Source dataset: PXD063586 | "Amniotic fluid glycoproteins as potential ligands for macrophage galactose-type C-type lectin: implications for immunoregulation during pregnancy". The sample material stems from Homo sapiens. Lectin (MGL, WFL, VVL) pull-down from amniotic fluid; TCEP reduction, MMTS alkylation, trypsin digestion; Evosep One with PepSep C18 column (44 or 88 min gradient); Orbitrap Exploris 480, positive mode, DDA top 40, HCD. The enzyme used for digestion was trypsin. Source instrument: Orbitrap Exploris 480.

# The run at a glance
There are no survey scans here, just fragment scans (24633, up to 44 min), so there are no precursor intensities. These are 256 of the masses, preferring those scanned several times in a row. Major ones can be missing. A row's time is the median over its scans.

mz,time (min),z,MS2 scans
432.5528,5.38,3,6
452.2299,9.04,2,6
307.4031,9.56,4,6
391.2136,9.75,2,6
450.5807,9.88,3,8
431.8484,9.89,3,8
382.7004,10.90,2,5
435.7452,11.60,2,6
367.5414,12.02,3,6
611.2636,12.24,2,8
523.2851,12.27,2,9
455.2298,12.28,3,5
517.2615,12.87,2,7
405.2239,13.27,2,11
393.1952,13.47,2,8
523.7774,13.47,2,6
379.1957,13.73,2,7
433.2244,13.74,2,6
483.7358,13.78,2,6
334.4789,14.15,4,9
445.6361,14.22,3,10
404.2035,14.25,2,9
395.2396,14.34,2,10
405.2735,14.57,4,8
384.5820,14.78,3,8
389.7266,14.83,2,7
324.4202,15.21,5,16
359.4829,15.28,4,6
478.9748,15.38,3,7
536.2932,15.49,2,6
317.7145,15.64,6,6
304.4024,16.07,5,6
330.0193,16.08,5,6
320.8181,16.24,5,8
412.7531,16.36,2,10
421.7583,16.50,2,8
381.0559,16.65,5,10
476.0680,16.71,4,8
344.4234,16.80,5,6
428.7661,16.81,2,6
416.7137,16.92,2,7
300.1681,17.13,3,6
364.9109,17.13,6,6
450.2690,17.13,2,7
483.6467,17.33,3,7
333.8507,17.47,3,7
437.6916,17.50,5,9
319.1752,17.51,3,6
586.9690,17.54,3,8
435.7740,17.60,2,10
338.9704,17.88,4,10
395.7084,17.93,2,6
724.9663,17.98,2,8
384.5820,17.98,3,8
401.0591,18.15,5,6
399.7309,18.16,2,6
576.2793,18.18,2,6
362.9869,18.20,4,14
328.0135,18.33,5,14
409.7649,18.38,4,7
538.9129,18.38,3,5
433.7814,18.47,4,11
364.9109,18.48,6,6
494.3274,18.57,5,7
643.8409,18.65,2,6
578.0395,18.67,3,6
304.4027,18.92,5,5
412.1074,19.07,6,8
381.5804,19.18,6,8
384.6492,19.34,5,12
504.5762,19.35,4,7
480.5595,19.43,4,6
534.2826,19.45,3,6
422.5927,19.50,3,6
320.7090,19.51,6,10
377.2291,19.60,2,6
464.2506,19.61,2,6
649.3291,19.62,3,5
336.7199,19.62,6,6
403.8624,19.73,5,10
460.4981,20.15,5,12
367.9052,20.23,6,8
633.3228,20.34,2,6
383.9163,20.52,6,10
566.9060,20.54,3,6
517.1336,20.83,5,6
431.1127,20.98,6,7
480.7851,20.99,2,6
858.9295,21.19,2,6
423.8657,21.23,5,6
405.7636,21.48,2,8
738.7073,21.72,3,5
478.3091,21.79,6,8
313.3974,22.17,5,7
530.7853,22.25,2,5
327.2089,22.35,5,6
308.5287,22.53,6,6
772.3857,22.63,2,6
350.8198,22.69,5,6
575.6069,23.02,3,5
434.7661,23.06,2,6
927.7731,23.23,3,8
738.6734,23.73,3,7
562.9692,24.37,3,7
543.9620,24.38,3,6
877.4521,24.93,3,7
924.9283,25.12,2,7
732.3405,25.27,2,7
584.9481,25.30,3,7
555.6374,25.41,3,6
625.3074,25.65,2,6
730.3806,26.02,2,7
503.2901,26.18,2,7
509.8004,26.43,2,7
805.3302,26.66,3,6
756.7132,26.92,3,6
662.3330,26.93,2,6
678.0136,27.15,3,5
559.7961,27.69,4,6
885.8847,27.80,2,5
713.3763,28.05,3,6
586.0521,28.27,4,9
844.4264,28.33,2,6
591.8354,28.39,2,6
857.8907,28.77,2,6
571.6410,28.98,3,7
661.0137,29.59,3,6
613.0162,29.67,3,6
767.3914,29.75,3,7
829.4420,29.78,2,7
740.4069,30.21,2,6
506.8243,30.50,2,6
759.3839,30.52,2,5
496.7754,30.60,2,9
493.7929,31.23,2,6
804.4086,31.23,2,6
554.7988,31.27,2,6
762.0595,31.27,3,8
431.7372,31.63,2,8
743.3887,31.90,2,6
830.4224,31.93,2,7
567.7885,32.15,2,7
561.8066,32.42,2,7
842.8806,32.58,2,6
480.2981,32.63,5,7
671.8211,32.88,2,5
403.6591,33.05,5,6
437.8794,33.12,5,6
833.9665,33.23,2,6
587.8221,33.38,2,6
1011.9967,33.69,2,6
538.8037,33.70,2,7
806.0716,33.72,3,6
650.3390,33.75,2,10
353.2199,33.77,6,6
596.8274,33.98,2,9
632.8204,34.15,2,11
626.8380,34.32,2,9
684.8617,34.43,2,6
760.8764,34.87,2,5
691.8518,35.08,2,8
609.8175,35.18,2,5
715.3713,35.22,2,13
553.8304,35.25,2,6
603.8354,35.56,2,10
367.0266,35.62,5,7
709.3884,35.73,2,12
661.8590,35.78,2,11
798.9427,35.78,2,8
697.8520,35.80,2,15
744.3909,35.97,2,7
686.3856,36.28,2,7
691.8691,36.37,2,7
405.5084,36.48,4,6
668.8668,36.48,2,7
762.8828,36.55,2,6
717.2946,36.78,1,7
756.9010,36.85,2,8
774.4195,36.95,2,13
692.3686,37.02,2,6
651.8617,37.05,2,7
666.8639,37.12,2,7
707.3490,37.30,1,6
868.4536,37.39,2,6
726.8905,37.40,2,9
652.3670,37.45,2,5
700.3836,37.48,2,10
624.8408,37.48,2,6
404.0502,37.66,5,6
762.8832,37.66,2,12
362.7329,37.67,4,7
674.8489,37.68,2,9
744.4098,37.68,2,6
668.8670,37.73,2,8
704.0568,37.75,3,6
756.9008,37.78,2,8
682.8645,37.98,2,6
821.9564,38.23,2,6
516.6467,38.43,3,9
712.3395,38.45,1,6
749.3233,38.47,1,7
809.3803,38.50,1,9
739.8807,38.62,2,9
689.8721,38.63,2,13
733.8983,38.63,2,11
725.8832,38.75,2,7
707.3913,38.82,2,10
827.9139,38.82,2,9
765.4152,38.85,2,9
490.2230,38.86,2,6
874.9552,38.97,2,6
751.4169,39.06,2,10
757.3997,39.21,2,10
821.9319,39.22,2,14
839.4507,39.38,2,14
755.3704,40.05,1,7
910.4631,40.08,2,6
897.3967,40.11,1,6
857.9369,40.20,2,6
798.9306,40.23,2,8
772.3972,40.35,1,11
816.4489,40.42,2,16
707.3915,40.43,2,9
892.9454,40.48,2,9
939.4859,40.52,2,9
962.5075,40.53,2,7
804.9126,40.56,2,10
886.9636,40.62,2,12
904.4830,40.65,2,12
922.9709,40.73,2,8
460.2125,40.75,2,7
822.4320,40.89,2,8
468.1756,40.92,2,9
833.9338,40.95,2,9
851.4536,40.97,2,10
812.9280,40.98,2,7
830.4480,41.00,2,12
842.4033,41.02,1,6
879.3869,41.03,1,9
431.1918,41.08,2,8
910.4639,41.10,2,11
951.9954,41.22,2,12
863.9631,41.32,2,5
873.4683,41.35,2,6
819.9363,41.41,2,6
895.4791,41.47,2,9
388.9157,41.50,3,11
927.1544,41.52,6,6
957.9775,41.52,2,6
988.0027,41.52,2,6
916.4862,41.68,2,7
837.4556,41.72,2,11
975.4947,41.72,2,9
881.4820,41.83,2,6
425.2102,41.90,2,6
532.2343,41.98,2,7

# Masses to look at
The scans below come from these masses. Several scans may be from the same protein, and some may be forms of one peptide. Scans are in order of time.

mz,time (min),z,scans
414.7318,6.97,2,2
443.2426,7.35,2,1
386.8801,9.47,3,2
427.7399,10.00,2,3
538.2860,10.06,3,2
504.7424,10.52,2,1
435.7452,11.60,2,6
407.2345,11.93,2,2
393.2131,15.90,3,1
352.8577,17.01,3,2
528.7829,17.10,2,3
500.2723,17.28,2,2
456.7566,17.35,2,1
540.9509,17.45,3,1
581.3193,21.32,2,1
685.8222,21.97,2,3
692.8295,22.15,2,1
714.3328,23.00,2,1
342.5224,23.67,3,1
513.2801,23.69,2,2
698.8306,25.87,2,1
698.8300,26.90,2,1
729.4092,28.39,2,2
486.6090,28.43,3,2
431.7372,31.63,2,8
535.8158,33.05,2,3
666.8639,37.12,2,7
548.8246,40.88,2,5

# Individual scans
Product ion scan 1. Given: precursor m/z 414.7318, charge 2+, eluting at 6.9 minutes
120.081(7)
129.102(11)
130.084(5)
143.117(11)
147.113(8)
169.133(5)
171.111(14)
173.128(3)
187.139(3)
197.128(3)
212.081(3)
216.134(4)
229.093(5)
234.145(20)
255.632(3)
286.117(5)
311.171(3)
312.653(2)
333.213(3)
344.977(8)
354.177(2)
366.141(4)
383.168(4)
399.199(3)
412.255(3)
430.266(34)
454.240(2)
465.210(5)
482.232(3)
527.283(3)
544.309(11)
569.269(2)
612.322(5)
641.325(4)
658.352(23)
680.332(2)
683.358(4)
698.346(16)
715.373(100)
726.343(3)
Annotated peaks: 147.113 y(1) +K, 234.145 y(2) +S, 333.213 y(3) +V, 430.266 y(4) +P, 544.309 y(5) +N, 658.352 y(6) +N, 715.373 y(7) +G, 171.111 b(2) +LG, 399.199 b(4) +NN, 129.102 y(1)-H2O, 130.084 y(1)-NH3, 216.134 y(2)-H2O, 412.255 y(4)-H2O, 527.283 y(5)-NH3, 641.325 y(6)-NH3, 698.346 y(7)-NH3, 143.117 a(2), 169.133 internal PV-CO, 197.128 internal PV, 229.093 internal NN, 286.117 internal GNN, 311.171 internal NPV, 383.168 internal GNNP
Top candidate: LGNNPVSK 0.99

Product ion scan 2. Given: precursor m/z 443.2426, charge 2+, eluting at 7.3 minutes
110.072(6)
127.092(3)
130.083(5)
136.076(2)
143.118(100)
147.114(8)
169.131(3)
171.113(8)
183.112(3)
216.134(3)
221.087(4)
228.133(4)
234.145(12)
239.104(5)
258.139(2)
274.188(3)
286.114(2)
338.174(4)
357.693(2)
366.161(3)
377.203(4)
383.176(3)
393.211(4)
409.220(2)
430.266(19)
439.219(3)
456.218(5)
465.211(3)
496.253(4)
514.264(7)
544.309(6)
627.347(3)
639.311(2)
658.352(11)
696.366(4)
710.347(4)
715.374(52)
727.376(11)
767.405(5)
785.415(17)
Compared with scan 1, this peptide measures about 57.02 Da heavier. The peaks in common include scan 1's y(1), y(2), y(4), y(5), y(6) and y(7). Shifted by that mass: scan 1's b(2) to 228.133, b(4) to 456.218.
Annotated peaks: 147.114 y(1) +K, 234.145 y(2) +S, 430.266 y(4) +PV, 544.309 y(5) +N, 658.352 y(6) +N, 715.374 y(7) +G, 171.113 b(1) +(cam)-L, 228.133 b(2) +G, 456.218 b(4) +NN, 216.134 y(2)-H2O, 143.118 a(1), 286.114 internal GNN
Top candidate: (cam)-LGNNPVSK 0.85; else none of these 0.15

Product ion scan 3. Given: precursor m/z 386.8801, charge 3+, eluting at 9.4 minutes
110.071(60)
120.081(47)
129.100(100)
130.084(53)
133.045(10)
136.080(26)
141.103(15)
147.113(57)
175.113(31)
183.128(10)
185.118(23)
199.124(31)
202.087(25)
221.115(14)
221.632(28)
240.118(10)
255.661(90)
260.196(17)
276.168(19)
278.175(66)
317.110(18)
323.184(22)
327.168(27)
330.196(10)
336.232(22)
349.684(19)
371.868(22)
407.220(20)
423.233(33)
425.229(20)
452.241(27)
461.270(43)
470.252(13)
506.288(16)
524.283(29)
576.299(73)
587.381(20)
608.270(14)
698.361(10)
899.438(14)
Annotated peaks: 147.113 y(1) +K, 260.196 y(2) +I, 461.270 y(4) +SN, 576.299 y(5) +D, 323.184 b(2) +HK(cam), 470.252 b(3) +F, 698.361 b(5) +LD, 349.684 b(5)++, 899.438 b(7) +SN, 130.084 y(1)-NH3, 452.241 b(3)-H2O, 317.110 internal DSN, 110.071 imm(H), 120.081 imm(F)
Top candidate: HK(cam)FLDSNIK 0.35; else H(cam)KFLDSNIK 0.30; else (cam)-HKFLDSNIK 0.10; else none of these 0.25

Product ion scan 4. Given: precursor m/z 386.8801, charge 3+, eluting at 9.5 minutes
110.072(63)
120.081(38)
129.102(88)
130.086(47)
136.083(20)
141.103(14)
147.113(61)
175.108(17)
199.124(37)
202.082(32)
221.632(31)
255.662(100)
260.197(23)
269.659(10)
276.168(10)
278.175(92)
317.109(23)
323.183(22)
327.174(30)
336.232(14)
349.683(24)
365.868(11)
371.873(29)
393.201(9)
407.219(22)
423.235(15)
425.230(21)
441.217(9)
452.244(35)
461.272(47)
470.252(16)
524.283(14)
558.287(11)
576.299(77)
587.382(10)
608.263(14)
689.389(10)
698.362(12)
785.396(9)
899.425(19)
Annotated peaks: 147.113 y(1) +K, 260.197 y(2) +I, 461.272 y(4) +SN, 576.299 y(5) +D, 689.389 y(6) +L, 323.183 b(2) +HK(cam), 470.252 b(3) +F, 698.362 b(5) +LD, 349.683 b(5)++, 785.396 b(6) +S, 393.201 b(6)++, 129.102 y(1)-H2O, 130.086 y(1)-NH3, 558.287 y(5)-H2O, 452.244 b(3)-H2O, 441.217 b(7)-H2O++, 202.082 internal SN, 317.109 internal DSN, 110.072 imm(H), 120.081 imm(F)
Top candidate: HK(cam)FLDSNIK 0.35; else H(cam)KFLDSNIK 0.30; else (cam)-HKFLDSNIK 0.10; else none of these 0.25

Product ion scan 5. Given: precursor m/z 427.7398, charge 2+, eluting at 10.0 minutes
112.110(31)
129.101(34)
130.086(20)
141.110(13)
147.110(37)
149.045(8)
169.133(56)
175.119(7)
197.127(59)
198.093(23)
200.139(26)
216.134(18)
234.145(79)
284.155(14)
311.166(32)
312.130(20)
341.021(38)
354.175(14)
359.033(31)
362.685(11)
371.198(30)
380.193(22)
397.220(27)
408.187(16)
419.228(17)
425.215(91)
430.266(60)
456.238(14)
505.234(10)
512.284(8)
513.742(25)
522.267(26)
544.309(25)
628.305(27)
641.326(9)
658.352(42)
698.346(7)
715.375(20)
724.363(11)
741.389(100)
Against scan 1, the neutral mass is about 26.02 Da heavier. The peaks in common include scan 1's y(1), y(2), y(4), y(5), y(6) and y(7). Shifted by that mass: scan 1's b(2) to 197.127, b(4) to 425.215.
Annotated peaks: 147.110 y(1) +K, 234.145 y(2) +S, 430.266 y(4) +PV, 544.309 y(5) +N, 658.352 y(6) +N, 715.375 y(7) +G, 197.127 b(2) +(+26)-LG, 425.215 b(4) +NN, 522.267 b(5) +P, 129.101 y(1)-H2O, 130.086 y(1)-NH3, 216.134 y(2)-H2O, 641.326 y(6)-NH3, 698.346 y(7)-NH3, 408.187 b(4)-NH3, 112.110 a(1), 169.133 a(2), 397.220 a(4), 419.228 prec-NH3++
Top candidate: (+26)-LGNNPVSK 0.60; else none of these 0.40

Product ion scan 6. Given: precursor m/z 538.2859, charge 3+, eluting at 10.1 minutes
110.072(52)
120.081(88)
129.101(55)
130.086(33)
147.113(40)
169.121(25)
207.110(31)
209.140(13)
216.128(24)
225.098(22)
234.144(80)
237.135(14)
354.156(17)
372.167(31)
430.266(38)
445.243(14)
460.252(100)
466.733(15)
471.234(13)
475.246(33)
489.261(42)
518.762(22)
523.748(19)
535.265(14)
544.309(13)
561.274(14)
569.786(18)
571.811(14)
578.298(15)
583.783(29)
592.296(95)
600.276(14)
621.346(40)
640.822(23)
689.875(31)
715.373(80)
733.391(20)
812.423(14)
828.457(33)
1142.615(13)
Against scan 2, the neutral mass is about 727.37 Da heavier. The peaks in common include that scan's y(1), y(2), y(4), y(5) and y(7).
Annotated peaks: 147.113 y(1) +K, 234.144 y(2) +S, 430.266 y(4) +PV, 544.309 y(5) +N, 715.373 y(7) +GN, 828.457 y(8) +L, 1142.615 y(10) +EK(cam), 571.811 y(10)++, 621.346 y(11)++ +V, 689.875 y(12)++ +H, 460.252 y(12)+++, 733.391 y(13)++ +S, 489.261 y(13)+++, 372.167 b(3) +FSH, 471.234 b(4) +V, 600.276 b(5) +E, 592.296 b(10)++, 640.822 b(11)++ +P, 129.101 y(1)-H2O, 130.086 y(1)-NH3, 354.156 b(3)-H2O, 583.783 b(10)-NH3++, 207.110 a(2), 209.140 internal HV-CO, 225.098 internal SH, 237.135 internal HV, 110.072 imm(H), 120.081 imm(F)
Top candidate: FSHVEK(cam)LGNNPVSK 0.90

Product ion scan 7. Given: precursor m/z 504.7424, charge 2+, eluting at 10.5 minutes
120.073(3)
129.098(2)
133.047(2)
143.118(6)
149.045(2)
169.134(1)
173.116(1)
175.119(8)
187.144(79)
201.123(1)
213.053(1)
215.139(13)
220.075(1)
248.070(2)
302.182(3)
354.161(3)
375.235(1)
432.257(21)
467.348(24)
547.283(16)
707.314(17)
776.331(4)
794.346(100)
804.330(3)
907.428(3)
Annotated peaks: 175.119 y(1) +R, 375.235 y(3) +SL, 432.257 y(4) +G, 547.283 y(5) +D, 707.314 y(6) +C(cam), 354.161 y(6)++, 794.346 y(7) +S, 907.428 y(8) +L, 215.139 b(2) +TL, 776.331 y(7)-H2O, 187.144 a(2), 201.123 internal LS, 220.075 internal SC(cam)-CO, 248.070 internal SC(cam)
Top candidate: TLSC(cam)DGSLR 0.99

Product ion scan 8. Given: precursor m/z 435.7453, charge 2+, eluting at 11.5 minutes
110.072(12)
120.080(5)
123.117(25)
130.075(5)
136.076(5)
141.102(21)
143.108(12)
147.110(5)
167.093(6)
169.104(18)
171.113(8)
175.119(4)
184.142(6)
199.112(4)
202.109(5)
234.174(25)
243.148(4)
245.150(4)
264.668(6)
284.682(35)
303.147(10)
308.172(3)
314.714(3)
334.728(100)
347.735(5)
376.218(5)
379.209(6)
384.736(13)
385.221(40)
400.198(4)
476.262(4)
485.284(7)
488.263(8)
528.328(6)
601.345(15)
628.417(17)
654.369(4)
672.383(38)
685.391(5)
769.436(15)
Annotated peaks: 488.263 y(3) +H(cam)FK, 601.345 y(4) +L, 672.383 y(5) +A, 769.436 y(6) +P, 385.221 y(6)++, 171.113 a(2), 379.209 internal ALH(cam), 476.262 internal PALH(cam), 110.072 imm(H), 120.080 imm(F)
Top candidate: TPALH(cam)FK 0.70; else none of these 0.30

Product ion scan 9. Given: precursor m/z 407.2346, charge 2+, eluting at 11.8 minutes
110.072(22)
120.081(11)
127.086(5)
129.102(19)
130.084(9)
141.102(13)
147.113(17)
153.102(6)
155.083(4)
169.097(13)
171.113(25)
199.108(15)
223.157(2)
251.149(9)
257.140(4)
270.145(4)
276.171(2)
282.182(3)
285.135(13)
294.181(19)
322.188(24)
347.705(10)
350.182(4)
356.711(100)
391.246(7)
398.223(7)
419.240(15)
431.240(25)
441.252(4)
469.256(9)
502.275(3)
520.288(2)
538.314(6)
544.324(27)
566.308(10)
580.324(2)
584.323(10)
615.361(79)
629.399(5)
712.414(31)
Annotated peaks: 147.113 y(1) +K, 294.181 y(2) +F, 431.240 y(3) +H, 544.324 y(4) +L, 615.361 y(5) +A, 712.414 y(6) +P, 356.711 y(6)++, 199.108 b(2) +TP, 270.145 b(3) +A, 520.288 b(5) +LH, 129.102 y(1)-H2O, 276.171 y(2)-H2O, 502.275 b(5)-H2O, 171.113 a(2), 141.102 internal PA-CO, 169.097 internal PA, 223.157 internal LH-CO, 251.149 internal LH, 257.140 internal HF-CO, 282.182 internal PAL, 285.135 internal HF, 322.188 internal ALH, 419.240 internal PALH, 469.256 internal ALHF, 566.308 internal PALHF, 110.072 imm(H), 120.081 imm(F)
Top candidate: TPALHFK 0.99

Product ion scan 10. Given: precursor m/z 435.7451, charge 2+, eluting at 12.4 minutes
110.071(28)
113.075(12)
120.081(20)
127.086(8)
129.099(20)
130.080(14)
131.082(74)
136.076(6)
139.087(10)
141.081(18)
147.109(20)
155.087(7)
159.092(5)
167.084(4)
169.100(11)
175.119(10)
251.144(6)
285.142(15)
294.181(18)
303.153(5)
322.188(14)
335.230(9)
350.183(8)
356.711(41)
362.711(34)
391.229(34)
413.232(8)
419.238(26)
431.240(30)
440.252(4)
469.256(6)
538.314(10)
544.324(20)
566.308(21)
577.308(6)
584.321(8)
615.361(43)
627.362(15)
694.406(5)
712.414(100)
Compared with scan 9, this peptide measures about 57.02 Da heavier. Recurring here: that scan's y(2), y(3), y(4), y(5), y(6) and y(6)++. Moved by the same mass: that scan's b(5) to 577.308.
Annotated peaks: 294.181 y(2) +FK, 431.240 y(3) +H, 544.324 y(4) +L, 615.361 y(5) +A, 712.414 y(6) +P, 356.711 y(6)++, 440.252 b(4), 577.308 b(5) +H, 413.232 y(3)-H2O, 131.082 a(1), 322.188 internal ALH, 419.238 internal PALH, 469.256 internal ALHF, 566.308 internal PALHF, 110.071 imm(H), 120.081 imm(F)
Top candidate: (cam)-TPALHFK 0.90

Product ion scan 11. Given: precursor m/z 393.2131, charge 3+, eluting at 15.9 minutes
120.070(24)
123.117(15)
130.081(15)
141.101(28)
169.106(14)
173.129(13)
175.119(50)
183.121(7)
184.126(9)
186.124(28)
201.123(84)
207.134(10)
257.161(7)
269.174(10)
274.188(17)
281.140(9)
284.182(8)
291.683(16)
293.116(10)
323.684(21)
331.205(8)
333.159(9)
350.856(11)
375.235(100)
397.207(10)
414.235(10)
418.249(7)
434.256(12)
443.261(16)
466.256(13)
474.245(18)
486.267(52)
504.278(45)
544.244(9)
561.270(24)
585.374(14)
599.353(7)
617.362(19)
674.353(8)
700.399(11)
Annotated peaks: 175.119 y(1) +R, 274.188 y(2) +V, 375.235 y(3) +T, 504.278 y(4) +E, 617.362 y(5) +L, 414.235 b(3) +(cam)-DLK, 561.270 b(4) +M(ox), 281.140 b(4)++, 674.353 b(5) +L, 257.161 y(2)-NH3, 486.267 y(4)-H2O, 599.353 y(5)-H2O, 700.399 y(6)-CH4SO, 397.207 b(3)-NH3, 544.244 b(4)-NH3, 173.129 internal TV-CO, 201.123 internal TV
Top candidate: (cam)-DLKM(ox)LETVR 0.45; else DLK(cam)M(ox)LETVR 0.25; else none of these 0.30

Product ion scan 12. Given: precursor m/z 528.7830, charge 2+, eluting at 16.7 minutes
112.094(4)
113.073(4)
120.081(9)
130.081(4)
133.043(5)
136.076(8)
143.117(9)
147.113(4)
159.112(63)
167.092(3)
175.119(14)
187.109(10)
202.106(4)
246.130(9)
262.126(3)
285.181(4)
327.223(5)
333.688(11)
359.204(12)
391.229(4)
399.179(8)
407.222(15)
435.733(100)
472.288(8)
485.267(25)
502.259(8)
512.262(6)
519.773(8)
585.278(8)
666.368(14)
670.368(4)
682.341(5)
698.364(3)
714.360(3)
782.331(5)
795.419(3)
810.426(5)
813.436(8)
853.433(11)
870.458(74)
Annotated peaks: 175.119 y(1) +R, 359.204 y(3) +PS, 472.288 y(4) +L, 666.368 y(5) +H(cam), 333.688 y(5)++, 813.436 y(6) +F, 407.222 y(6)++, 870.458 y(7) +G, 435.733 y(7)++, 485.267 y(8)++ +V, 187.109 b(2) +SV, 585.278 b(5) +GFH(cam), 698.364 b(6) +L, 795.419 b(7) +P, 853.433 y(7)-NH3, 159.112 a(2), 670.368 a(6), 519.773 prec-H2O++, 399.179 internal GFH(cam), 512.262 internal GFH(cam)L, 120.081 imm(F)
Top candidate: SVGFH(cam)LPSR 0.90

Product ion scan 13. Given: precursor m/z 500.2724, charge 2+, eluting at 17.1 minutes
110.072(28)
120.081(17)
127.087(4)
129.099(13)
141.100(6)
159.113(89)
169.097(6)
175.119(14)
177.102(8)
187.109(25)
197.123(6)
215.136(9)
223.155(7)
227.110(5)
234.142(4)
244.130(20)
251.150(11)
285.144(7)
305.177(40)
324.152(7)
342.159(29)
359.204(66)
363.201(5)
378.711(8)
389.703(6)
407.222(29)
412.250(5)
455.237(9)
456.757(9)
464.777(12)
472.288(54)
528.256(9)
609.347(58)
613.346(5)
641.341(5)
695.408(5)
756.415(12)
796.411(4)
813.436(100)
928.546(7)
Compared with scan 12, this peptide measures about 57.02 Da lighter. The peaks in common include scan 12's b(2), y(1), y(3) and y(4). Shifted by that mass, divided by the ion's charge: scan 12's b(5) to 528.256, b(6) to 641.341, y(5) to 609.347, y(5)++ to 305.177, y(6) to 756.415.
Annotated peaks: 175.119 y(1) +R, 359.204 y(3) +PS, 472.288 y(4) +L, 609.347 y(5) +H, 305.177 y(5)++, 756.415 y(6) +F, 378.711 y(6)++, 813.436 y(7) +G, 407.222 y(7)++, 456.757 y(8)++ +V, 187.109 b(2) +SV, 244.130 b(3) +G, 528.256 b(5) +FH, 641.341 b(6) +L, 796.411 y(7)-NH3, 169.097 b(2)-H2O, 159.113 a(2), 613.346 a(6), 223.155 internal HL-CO, 251.150 internal HL, 342.159 internal GFH, 455.237 internal GFHL, 110.072 imm(H), 120.081 imm(F)
Top candidate: SVGFHLPSR 0.99

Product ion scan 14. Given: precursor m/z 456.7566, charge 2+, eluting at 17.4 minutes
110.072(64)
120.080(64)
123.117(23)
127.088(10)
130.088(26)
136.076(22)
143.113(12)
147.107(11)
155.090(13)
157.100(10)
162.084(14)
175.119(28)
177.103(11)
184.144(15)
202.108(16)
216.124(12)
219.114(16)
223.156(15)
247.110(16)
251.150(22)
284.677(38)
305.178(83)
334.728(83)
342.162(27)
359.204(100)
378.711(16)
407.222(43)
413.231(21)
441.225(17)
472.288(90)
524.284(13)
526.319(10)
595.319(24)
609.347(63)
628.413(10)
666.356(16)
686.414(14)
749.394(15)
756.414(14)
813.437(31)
Against scan 13, the neutral mass is about 87.03 Da lighter. The peaks in common include that scan's y(3), y(4), y(5), y(5)++, y(6), y(6)++, y(7) and y(7)++. Shifted by that mass: scan 13's b(5) to 441.225 (b(4) here).
Annotated peaks: 175.119 y(1) +R, 359.204 y(3) +PS, 472.288 y(4) +L, 609.347 y(5) +H, 305.178 y(5)++, 756.414 y(6) +F, 378.711 y(6)++, 813.437 y(7) +G, 407.222 y(7)++, 441.225 b(4), 413.231 a(4), 223.156 internal HL-CO, 251.150 internal HL, 110.072 imm(H), 120.080 imm(F)
Top candidate: VGFHLPSR 0.99

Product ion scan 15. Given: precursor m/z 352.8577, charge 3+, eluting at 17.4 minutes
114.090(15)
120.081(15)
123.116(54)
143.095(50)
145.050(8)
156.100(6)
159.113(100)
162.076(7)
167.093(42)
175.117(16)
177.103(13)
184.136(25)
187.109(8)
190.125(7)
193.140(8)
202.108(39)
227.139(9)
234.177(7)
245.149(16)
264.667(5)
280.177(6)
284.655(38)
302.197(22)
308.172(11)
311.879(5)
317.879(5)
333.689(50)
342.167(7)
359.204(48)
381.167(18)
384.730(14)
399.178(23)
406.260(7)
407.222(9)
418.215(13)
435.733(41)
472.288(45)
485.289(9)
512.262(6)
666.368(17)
The same neutral mass as scan 12, in a different charge state. Shared peaks include scan 12's b(2), y(1), y(3), y(4), y(5), y(5)++, y(6)++ and y(7)++.
Annotated peaks: 175.117 y(1) +R, 359.204 y(3) +PS, 472.288 y(4) +L, 666.368 y(5) +H(cam), 333.689 y(5)++, 407.222 y(6)++ +F, 435.733 y(7)++ +G, 187.109 b(2) +SV, 159.113 a(2), 280.177 internal H(cam)L-CO, 308.172 internal H(cam)L, 399.178 internal GFH(cam), 512.262 internal GFH(cam)L, 120.081 imm(F)
Top candidate: SVGFH(cam)LPSR 0.90

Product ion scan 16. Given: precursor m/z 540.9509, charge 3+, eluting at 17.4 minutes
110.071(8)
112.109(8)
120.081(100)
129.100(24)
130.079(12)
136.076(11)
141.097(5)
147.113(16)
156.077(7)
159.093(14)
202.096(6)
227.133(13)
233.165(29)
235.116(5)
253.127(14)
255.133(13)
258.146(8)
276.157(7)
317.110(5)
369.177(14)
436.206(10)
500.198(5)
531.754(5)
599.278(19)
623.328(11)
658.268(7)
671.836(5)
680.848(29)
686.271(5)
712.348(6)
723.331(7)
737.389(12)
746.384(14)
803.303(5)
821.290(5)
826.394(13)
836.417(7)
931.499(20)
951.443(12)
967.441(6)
Annotated peaks: 147.113 y(1) +K, 276.157 y(2) +E, 746.384 y(6), 931.499 y(7) +K(cam), 623.328 y(10)++ +SNI, 680.848 y(11)++ +D, 737.389 y(12)++ +L, 258.146 y(2)-H2O, 671.836 y(11)-H2O++, 233.165 a(2), 317.110 internal DSN, 110.071 imm(H), 120.081 imm(F)
Top candidate: FLDSNIK(cam)FSHVEK 0.90

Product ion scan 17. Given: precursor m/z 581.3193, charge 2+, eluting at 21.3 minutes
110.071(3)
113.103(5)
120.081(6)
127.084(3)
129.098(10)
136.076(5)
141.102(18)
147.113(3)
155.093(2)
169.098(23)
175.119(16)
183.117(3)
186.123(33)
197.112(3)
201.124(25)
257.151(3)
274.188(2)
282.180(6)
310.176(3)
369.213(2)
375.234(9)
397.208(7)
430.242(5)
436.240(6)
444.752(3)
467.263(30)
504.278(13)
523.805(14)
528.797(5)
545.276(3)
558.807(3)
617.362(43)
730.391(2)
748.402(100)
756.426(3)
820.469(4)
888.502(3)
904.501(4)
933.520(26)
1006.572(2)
Annotated peaks: 175.119 y(1) +R, 274.188 y(2) +V, 375.234 y(3) +T, 504.278 y(4) +E, 617.362 y(5) +L, 748.402 y(6) +M, 933.520 y(7) +K(cam), 467.263 y(7)++, 523.805 y(8)++ +L, 545.276 b(4), 730.391 y(6)-H2O, 397.208 b(3)-NH3, 201.124 a(2)
Top candidate: DLK(cam)MLETVR 0.90

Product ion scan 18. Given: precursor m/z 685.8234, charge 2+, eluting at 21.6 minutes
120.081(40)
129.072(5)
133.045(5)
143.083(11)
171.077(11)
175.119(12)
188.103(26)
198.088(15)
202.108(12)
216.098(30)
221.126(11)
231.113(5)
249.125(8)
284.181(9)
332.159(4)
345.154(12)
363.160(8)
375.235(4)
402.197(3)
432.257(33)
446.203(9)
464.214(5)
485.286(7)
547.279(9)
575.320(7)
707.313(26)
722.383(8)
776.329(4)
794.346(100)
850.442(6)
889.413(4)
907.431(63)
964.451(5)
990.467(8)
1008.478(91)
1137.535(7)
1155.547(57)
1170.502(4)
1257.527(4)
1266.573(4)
Relative to scan 7, this peptide measures about 362.16 Da heavier. The peaks in common include that scan's y(1), y(3), y(4), y(5), y(6), y(7) and y(8).
Annotated peaks: 175.119 y(1) +R, 375.235 y(3) +SL, 432.257 y(4) +G, 547.279 y(5) +D, 707.313 y(6) +C(cam), 794.346 y(7) +S, 907.431 y(8) +L, 1008.478 y(9) +T, 1155.547 y(10) +F, 216.098 b(2) +NT, 464.214 b(4) +FT, 776.329 y(7)-H2O, 889.413 y(8)-H2O, 990.467 y(9)-H2O, 1137.535 y(10)-H2O, 198.088 b(2)-H2O, 345.154 b(3)-H2O, 446.203 b(4)-H2O, 188.103 a(2), 231.113 internal TF-H2O, 249.125 internal TF, 120.081 imm(F)
Top candidate: NTFTLSC(cam)DGSLR 0.99

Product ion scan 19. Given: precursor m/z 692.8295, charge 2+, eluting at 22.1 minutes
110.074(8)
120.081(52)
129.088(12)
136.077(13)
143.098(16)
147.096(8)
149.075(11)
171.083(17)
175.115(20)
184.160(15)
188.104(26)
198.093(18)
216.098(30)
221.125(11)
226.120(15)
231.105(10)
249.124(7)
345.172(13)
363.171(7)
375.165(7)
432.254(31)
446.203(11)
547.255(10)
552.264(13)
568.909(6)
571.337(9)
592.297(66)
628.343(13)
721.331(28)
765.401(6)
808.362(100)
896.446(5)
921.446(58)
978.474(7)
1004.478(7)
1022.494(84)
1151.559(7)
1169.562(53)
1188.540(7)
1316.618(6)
Annotated peaks: nothing assigned
Top candidate: not identified

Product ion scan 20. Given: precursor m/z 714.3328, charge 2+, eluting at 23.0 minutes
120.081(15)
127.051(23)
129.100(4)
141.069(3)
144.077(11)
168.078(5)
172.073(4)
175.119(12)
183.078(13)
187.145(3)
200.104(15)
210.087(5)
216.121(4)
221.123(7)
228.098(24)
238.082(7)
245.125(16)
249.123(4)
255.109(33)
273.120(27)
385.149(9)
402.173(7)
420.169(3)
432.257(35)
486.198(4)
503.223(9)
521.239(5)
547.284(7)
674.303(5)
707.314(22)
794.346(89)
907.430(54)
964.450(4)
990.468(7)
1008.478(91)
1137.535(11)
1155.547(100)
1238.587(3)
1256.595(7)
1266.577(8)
Against scan 18, this peptide measures about 57.02 Da heavier. Shared peaks include that scan's y(1), y(4), y(5), y(6), y(7), y(8), y(9) and y(10). Moved by the same mass: scan 18's b(2) to 273.120, b(4) to 521.239.
Annotated peaks: 175.119 y(1) +R, 432.257 y(4) +GSL, 547.284 y(5) +D, 707.314 y(6) +C(cam), 794.346 y(7) +S, 907.430 y(8) +L, 1008.478 y(9) +T, 1155.547 y(10) +F, 1256.595 y(11) +T, 172.073 b(1) +(cam)-N, 273.120 b(2) +T, 521.239 b(4) +FT, 990.468 y(9)-H2O, 1137.535 y(10)-H2O, 1238.587 y(11)-H2O, 255.109 b(2)-H2O, 402.173 b(3)-H2O, 503.223 b(4)-H2O, 144.077 a(1), 245.125 a(2), 249.123 internal TF, 120.081 imm(F)
Top candidate: (cam)-NTFTLSC(cam)DGSLR 0.85; else none of these 0.15

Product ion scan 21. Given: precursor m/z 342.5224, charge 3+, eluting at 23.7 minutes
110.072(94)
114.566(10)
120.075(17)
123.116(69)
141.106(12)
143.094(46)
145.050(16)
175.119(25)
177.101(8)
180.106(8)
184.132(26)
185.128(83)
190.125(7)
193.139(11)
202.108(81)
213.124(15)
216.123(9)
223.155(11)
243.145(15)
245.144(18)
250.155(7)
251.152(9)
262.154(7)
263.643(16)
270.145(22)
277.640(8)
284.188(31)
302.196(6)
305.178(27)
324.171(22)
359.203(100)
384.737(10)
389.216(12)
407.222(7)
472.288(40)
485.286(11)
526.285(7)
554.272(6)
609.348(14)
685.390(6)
Compared with scan 13, this peptide measures about 26.02 Da heavier. The peaks in common include scan 13's y(1), y(3), y(4), y(5), y(5)++ and y(7)++. Moved by the same mass: that scan's b(2) to 213.124, b(3) to 270.145, b(5) to 554.272.
Annotated peaks: 175.119 y(1) +R, 262.154 y(2) +S, 359.203 y(3) +P, 180.106 y(3)++, 472.288 y(4) +L, 609.348 y(5) +H, 305.178 y(5)++, 407.222 y(7)++ +GF, 213.124 b(2) +(+26)-SV, 270.145 b(3) +G, 554.272 b(5) +FH, 277.640 b(5)++, 185.128 a(2), 223.155 internal HL-CO, 251.152 internal HL, 110.072 imm(H)
Top candidate: (+26)-SVGFHLPSR 0.80; else none of these 0.20

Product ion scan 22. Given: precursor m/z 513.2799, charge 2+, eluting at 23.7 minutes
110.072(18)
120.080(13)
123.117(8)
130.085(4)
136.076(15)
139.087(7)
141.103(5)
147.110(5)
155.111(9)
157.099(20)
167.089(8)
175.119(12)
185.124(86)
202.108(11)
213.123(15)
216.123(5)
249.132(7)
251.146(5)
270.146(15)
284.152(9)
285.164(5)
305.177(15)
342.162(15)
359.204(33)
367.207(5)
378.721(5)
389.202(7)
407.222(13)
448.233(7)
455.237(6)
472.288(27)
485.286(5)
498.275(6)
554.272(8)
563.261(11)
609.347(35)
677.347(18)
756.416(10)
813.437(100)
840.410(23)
Relative to scan 13, the neutral mass is about 26.01 Da heavier. Shared peaks include scan 13's y(1), y(3), y(4), y(5), y(5)++, y(6), y(7) and y(7)++. Moved by the same mass: scan 13's b(2) to 213.123, b(3) to 270.146, b(5) to 554.272.
Annotated peaks: 175.119 y(1) +R, 359.204 y(3) +PS, 472.288 y(4) +L, 609.347 y(5) +H, 305.177 y(5)++, 756.416 y(6) +F, 813.437 y(7) +G, 407.222 y(7)++, 213.123 b(2) +(+26)-SV, 270.146 b(3) +G, 554.272 b(5) +FH, 157.099 internal VG, 455.237 internal GFHL, 110.072 imm(H), 120.080 imm(F)
Top candidate: (+26)-SVGFHLPSR 0.80; else none of these 0.20

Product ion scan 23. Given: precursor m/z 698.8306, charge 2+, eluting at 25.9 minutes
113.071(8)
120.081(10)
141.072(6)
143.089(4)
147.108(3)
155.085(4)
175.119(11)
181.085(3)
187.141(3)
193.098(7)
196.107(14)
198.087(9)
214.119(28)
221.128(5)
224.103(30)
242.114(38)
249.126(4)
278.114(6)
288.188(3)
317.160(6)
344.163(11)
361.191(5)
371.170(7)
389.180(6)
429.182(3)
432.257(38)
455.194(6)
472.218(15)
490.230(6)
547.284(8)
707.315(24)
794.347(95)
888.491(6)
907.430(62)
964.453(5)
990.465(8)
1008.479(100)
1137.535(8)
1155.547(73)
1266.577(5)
Against scan 18, the neutral mass is about 26.01 Da heavier. Recurring here: that scan's y(1), y(4), y(5), y(6), y(7), y(8), y(9) and y(10). Moved by the same mass: that scan's b(2) to 242.114, b(4) to 490.230.
Annotated peaks: 175.119 y(1) +R, 432.257 y(4) +GSL, 547.284 y(5) +D, 707.315 y(6) +C(cam), 794.347 y(7) +S, 907.430 y(8) +L, 1008.479 y(9) +T, 1155.547 y(10) +F, 242.114 b(2) +(+26)-NT, 389.180 b(3) +F, 490.230 b(4) +T, 990.465 y(9)-H2O, 1137.535 y(10)-H2O, 224.103 b(2)-H2O, 371.170 b(3)-H2O, 472.218 b(4)-H2O, 113.071 a(1), 214.119 a(2), 361.191 a(3), 221.128 internal TF-CO, 249.126 internal TF, 120.081 imm(F)
Top candidate: (+26)-NTFTLSC(cam)DGSLR 0.85; else none of these 0.15

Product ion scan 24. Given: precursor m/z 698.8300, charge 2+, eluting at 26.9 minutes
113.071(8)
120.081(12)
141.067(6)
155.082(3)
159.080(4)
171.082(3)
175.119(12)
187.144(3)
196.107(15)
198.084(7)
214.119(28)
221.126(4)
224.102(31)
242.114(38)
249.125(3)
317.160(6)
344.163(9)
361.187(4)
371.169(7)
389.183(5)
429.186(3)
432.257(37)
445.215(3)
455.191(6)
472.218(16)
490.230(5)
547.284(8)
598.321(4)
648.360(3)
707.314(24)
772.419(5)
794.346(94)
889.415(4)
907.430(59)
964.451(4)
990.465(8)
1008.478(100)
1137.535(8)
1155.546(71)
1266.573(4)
The same precursor as scan 23. The peaks in common include that scan's y(1), y(4), y(5), y(6), y(7), y(8), y(9) and y(10).
Annotated peaks: 175.119 y(1) +R, 432.257 y(4) +GSL, 547.284 y(5) +D, 707.314 y(6) +C(cam), 794.346 y(7) +S, 907.430 y(8) +L, 1008.478 y(9) +T, 1155.546 y(10) +F, 141.067 b(1) +(+26)-N, 242.114 b(2) +T, 389.183 b(3) +F, 490.230 b(4) +T, 889.415 y(8)-H2O, 445.215 y(8)-H2O++, 990.465 y(9)-H2O, 1137.535 y(10)-H2O, 224.102 b(2)-H2O, 371.169 b(3)-H2O, 472.218 b(4)-H2O, 113.071 a(1), 214.119 a(2), 361.187 a(3), 249.125 internal TF, 120.081 imm(F)
Top candidate: (+26)-NTFTLSC(cam)DGSLR 0.85; else none of these 0.15

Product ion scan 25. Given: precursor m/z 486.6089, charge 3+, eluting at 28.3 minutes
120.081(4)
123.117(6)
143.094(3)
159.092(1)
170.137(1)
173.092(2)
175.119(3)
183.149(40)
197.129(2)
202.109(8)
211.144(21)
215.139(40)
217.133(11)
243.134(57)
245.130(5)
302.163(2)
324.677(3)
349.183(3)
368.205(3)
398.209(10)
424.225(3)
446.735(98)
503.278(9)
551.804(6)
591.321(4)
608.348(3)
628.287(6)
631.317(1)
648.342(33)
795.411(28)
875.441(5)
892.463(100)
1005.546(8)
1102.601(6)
Annotated peaks: 175.119 y(1) +R, 349.183 y(3) +SS, 591.321 y(5) +GK(cam), 648.342 y(6) +G, 324.677 y(6)++, 795.411 y(7) +F, 398.209 y(7)++, 892.463 y(8) +P, 446.735 y(8)++, 1005.546 y(9) +L, 503.278 y(9)++, 1102.601 y(10) +P, 551.804 y(10)++, 368.205 y(10)+++, 608.348 y(11)++ +I, 243.134 b(2) +IE, 631.317 y(6)-NH3, 875.441 y(8)-NH3, 215.139 a(2), 183.149 internal IP-CO, 211.144 internal IP, 217.133 internal PF-CO, 245.130 internal PF, 120.081 imm(F)
Top candidate: IEIPLPFGGK(cam)SSR 0.75; else none of these 0.25

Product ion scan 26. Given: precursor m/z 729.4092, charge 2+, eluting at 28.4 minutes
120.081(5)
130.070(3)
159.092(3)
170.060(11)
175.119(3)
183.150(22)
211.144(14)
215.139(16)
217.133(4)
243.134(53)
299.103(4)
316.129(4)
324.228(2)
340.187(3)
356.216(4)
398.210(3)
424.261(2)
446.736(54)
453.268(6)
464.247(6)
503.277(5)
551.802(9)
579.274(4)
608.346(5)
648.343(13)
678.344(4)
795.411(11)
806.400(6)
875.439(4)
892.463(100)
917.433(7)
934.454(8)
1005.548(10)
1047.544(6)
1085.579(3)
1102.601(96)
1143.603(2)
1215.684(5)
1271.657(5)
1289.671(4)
Annotated peaks: 175.119 y(1) +R, 648.343 y(6), 795.411 y(7) +F, 398.210 y(7)++, 892.463 y(8) +P, 446.736 y(8)++, 1005.548 y(9) +L, 503.277 y(9)++, 1102.601 y(10) +P, 551.802 y(10)++, 1215.684 y(11) +I, 608.346 y(11)++, 243.134 b(2) +IE, 356.216 b(3) +I, 453.268 b(4) +P, 875.439 y(8)-NH3, 1085.579 y(10)-NH3, 215.139 a(2), 183.150 internal IP-CO, 211.144 internal IP, 324.228 internal IPL, 340.187 internal EIP, 120.081 imm(F)
Top candidate: IEIPLPFGGK(cam)SSR 0.70; else none of these 0.30

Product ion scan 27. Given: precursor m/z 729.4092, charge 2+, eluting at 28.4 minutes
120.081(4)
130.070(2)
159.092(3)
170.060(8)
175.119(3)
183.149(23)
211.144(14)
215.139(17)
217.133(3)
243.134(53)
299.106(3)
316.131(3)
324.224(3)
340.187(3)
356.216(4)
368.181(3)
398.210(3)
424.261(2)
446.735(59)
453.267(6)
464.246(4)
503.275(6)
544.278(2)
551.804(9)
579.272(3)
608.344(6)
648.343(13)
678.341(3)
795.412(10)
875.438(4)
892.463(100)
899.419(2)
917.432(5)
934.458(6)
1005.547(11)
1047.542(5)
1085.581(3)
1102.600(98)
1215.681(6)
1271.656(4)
Annotated peaks: 175.119 y(1) +R, 648.343 y(6), 795.412 y(7) +F, 398.210 y(7)++, 892.463 y(8) +P, 446.735 y(8)++, 1005.547 y(9) +L, 503.275 y(9)++, 1102.600 y(10) +P, 551.804 y(10)++, 1215.681 y(11) +I, 608.344 y(11)++, 243.134 b(2) +IE, 356.216 b(3) +I, 453.267 b(4) +P, 875.438 y(8)-NH3, 1085.581 y(10)-NH3, 215.139 a(2), 183.149 internal IP-CO, 211.144 internal IP, 340.187 internal EIP, 120.081 imm(F)
Top candidate: IEIPLPFGGK(cam)SSR 0.70; else none of these 0.30

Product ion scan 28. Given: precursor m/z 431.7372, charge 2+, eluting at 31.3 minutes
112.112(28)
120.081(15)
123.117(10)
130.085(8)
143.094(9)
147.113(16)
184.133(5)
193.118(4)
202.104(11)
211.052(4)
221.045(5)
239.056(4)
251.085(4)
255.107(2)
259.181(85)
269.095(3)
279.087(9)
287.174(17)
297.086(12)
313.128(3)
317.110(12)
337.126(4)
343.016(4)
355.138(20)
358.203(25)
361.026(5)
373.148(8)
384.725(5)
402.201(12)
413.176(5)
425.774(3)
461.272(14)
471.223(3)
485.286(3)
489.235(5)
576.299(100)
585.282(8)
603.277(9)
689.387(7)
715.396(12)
Annotated peaks: 147.113 y(1) +K, 461.272 y(4) +SNI, 576.299 y(5) +D, 689.387 y(6) +L, 287.174 b(2) +(+26)-FL, 402.201 b(3) +D, 489.235 b(4) +S, 603.277 b(5) +N, 130.085 y(1)-NH3, 471.223 b(4)-H2O, 259.181 a(2), 317.110 internal DSN, 120.081 imm(F)
Top candidate: (+26)-FLDSNIK 0.80; else none of these 0.20

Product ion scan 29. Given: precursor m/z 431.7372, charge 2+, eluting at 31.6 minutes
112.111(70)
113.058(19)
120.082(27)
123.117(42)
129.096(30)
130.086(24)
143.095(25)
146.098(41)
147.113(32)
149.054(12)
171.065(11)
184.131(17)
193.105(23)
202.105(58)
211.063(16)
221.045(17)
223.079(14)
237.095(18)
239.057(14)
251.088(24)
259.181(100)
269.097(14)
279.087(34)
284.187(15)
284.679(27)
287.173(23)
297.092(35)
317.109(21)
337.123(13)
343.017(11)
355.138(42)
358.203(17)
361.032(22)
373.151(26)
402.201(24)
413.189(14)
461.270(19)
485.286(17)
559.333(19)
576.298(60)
Annotated peaks: 147.113 y(1) +K, 461.270 y(4) +SNI, 576.298 y(5) +D, 287.173 b(2) +(+26)-FL, 402.201 b(3) +D, 130.086 y(1)-NH3, 146.098 a(1), 259.181 a(2), 317.109 internal DSN, 120.082 imm(F)
Top candidate: (+26)-FLDSNIK 0.75; else none of these 0.25

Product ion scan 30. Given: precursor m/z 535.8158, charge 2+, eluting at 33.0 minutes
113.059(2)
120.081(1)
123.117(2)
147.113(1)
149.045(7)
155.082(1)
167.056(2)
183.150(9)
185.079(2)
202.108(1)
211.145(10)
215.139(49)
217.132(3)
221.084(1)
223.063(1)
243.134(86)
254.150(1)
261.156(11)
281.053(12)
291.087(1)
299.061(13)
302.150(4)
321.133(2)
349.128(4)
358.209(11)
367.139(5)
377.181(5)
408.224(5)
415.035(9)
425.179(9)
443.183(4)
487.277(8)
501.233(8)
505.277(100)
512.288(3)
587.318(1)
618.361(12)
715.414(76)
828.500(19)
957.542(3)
Annotated peaks: 147.113 y(1) +K, 261.156 y(3) +GG, 408.224 y(4) +F, 505.277 y(5) +P, 618.361 y(6) +L, 715.414 y(7) +P, 358.209 y(7)++, 828.500 y(8) +I, 957.542 y(9) +E, 243.134 b(2) +IE, 215.139 a(2), 183.150 internal IP-CO, 211.145 internal IP, 302.150 internal PFG, 512.288 internal PLPFG, 120.081 imm(F)
Top candidate: IEIPLPFGGK 0.99

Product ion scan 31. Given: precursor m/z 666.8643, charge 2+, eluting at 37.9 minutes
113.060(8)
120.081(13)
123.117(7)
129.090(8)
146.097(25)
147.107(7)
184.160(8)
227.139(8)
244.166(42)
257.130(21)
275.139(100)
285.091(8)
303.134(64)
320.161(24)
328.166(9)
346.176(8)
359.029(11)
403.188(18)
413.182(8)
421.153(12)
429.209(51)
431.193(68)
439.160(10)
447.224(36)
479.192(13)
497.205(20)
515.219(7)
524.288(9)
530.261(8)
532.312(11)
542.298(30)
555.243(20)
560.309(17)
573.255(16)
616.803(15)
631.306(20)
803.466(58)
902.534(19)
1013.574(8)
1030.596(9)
Annotated peaks: 244.166 y(2) +PK, 803.466 y(7), 902.534 y(8) +V, 1030.596 y(9) +Q, 303.134 b(2) +(+26)-EF, 431.193 b(3) +Q, 530.261 b(4) +V, 227.139 y(2)-NH3, 1013.574 y(9)-NH3, 413.182 b(3)-H2O, 275.139 a(2), 328.166 internal PTF-H2O, 346.176 internal PTF, 447.224 internal PTFT, 560.309 internal PTFTI, 120.081 imm(F)
Top candidate: (+26)-EFQVPTFTIPK 0.40; else none of these 0.60

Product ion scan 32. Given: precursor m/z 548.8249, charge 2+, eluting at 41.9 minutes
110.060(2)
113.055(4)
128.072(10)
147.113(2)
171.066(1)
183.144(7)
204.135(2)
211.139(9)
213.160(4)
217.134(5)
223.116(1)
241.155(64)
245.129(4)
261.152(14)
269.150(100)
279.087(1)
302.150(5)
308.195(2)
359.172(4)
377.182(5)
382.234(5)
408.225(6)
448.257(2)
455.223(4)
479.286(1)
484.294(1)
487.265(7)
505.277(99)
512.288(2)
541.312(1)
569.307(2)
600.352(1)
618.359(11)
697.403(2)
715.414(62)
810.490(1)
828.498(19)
Relative to scan 30, this peptide measures about 26.02 Da heavier. Recurring here: that scan's y(1), y(3), y(4), y(5), y(6), y(7) and y(8). Moved by the same mass: that scan's b(2) to 269.150.
Annotated peaks: 147.113 y(1) +K, 204.135 y(2) +G, 261.152 y(3) +G, 408.225 y(4) +F, 505.277 y(5) +P, 618.359 y(6) +L, 715.414 y(7) +P, 828.498 y(8) +I, 269.150 b(2) +(+26)-IE, 382.234 b(3) +I, 479.286 b(4) +P, 241.155 a(2), 217.134 internal PF-CO, 245.129 internal PF, 302.150 internal PFG, 308.195 internal PLP, 359.172 internal PFGG, 512.288 internal PLPFG, 569.307 internal PLPFGG
Top candidate: (+26)-IEIPLPFGGK 0.85; else none of these 0.15

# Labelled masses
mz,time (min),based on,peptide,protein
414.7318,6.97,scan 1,LGNNPVSK,APOB
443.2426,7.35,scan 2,(cam)-LGNNPVSK,APOB
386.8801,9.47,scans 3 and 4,HK(cam)FLDSNIK (only a guess),"APOB, if the peptide is right"
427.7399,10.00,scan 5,(+26)-LGNNPVSK (uncertain),"APOB, if the peptide is right"
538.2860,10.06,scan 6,FSHVEK(cam)LGNNPVSK,APOB
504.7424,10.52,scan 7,TLSC(cam)DGSLR,APOB
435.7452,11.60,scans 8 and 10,(cam)-TPALHFK,APOB
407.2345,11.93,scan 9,TPALHFK,APOB
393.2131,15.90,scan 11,(cam)-DLKM(ox)LETVR (only a guess),"APOB, if the peptide is right"
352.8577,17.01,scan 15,SVGFH(cam)LPSR,APOB
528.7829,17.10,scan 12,SVGFH(cam)LPSR,APOB
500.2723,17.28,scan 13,SVGFHLPSR,APOB
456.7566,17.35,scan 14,VGFHLPSR,APOB
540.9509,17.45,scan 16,FLDSNIK(cam)FSHVEK,APOB
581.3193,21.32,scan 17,DLK(cam)MLETVR,APOB
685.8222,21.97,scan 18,NTFTLSC(cam)DGSLR,APOB
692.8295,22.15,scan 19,no label,-
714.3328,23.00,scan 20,(cam)-NTFTLSC(cam)DGSLR,APOB
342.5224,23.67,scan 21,(+26)-SVGFHLPSR (uncertain),"APOB, if the peptide is right"
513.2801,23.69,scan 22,(+26)-SVGFHLPSR (uncertain),"APOB, if the peptide is right"
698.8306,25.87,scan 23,(+26)-NTFTLSC(cam)DGSLR,APOB
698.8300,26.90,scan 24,(+26)-NTFTLSC(cam)DGSLR,APOB
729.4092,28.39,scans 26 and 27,IEIPLPFGGK(cam)SSR (uncertain),"APOB, if the peptide is right"
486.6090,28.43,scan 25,IEIPLPFGGK(cam)SSR (uncertain),"APOB, if the peptide is right"
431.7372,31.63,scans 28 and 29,(+26)-FLDSNIK (uncertain),"APOB, if the peptide is right"
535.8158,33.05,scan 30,IEIPLPFGGK,APOB
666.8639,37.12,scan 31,(+26)-EFQVPTFTIPK (only a guess),"APOB, if the peptide is right"
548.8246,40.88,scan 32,(+26)-IEIPLPFGGK,APOB

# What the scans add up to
- Scans 1, 2, 6, 7, 9, 10, 12, 13, 14, 15, 16, 17, 18, 20, 23, 24, 30 and 32: 10 peptides of Apolipoprotein B-100 (APOB, P04114). These scans cover residues 1296-1305, 1309-1333, 1416-1427 and 1430-1450 of its 4563 residues. Scans 3, 4, 5, 8, 11, 21, 22, 25, 26, 27, 28, 29 and 31 may belong here too.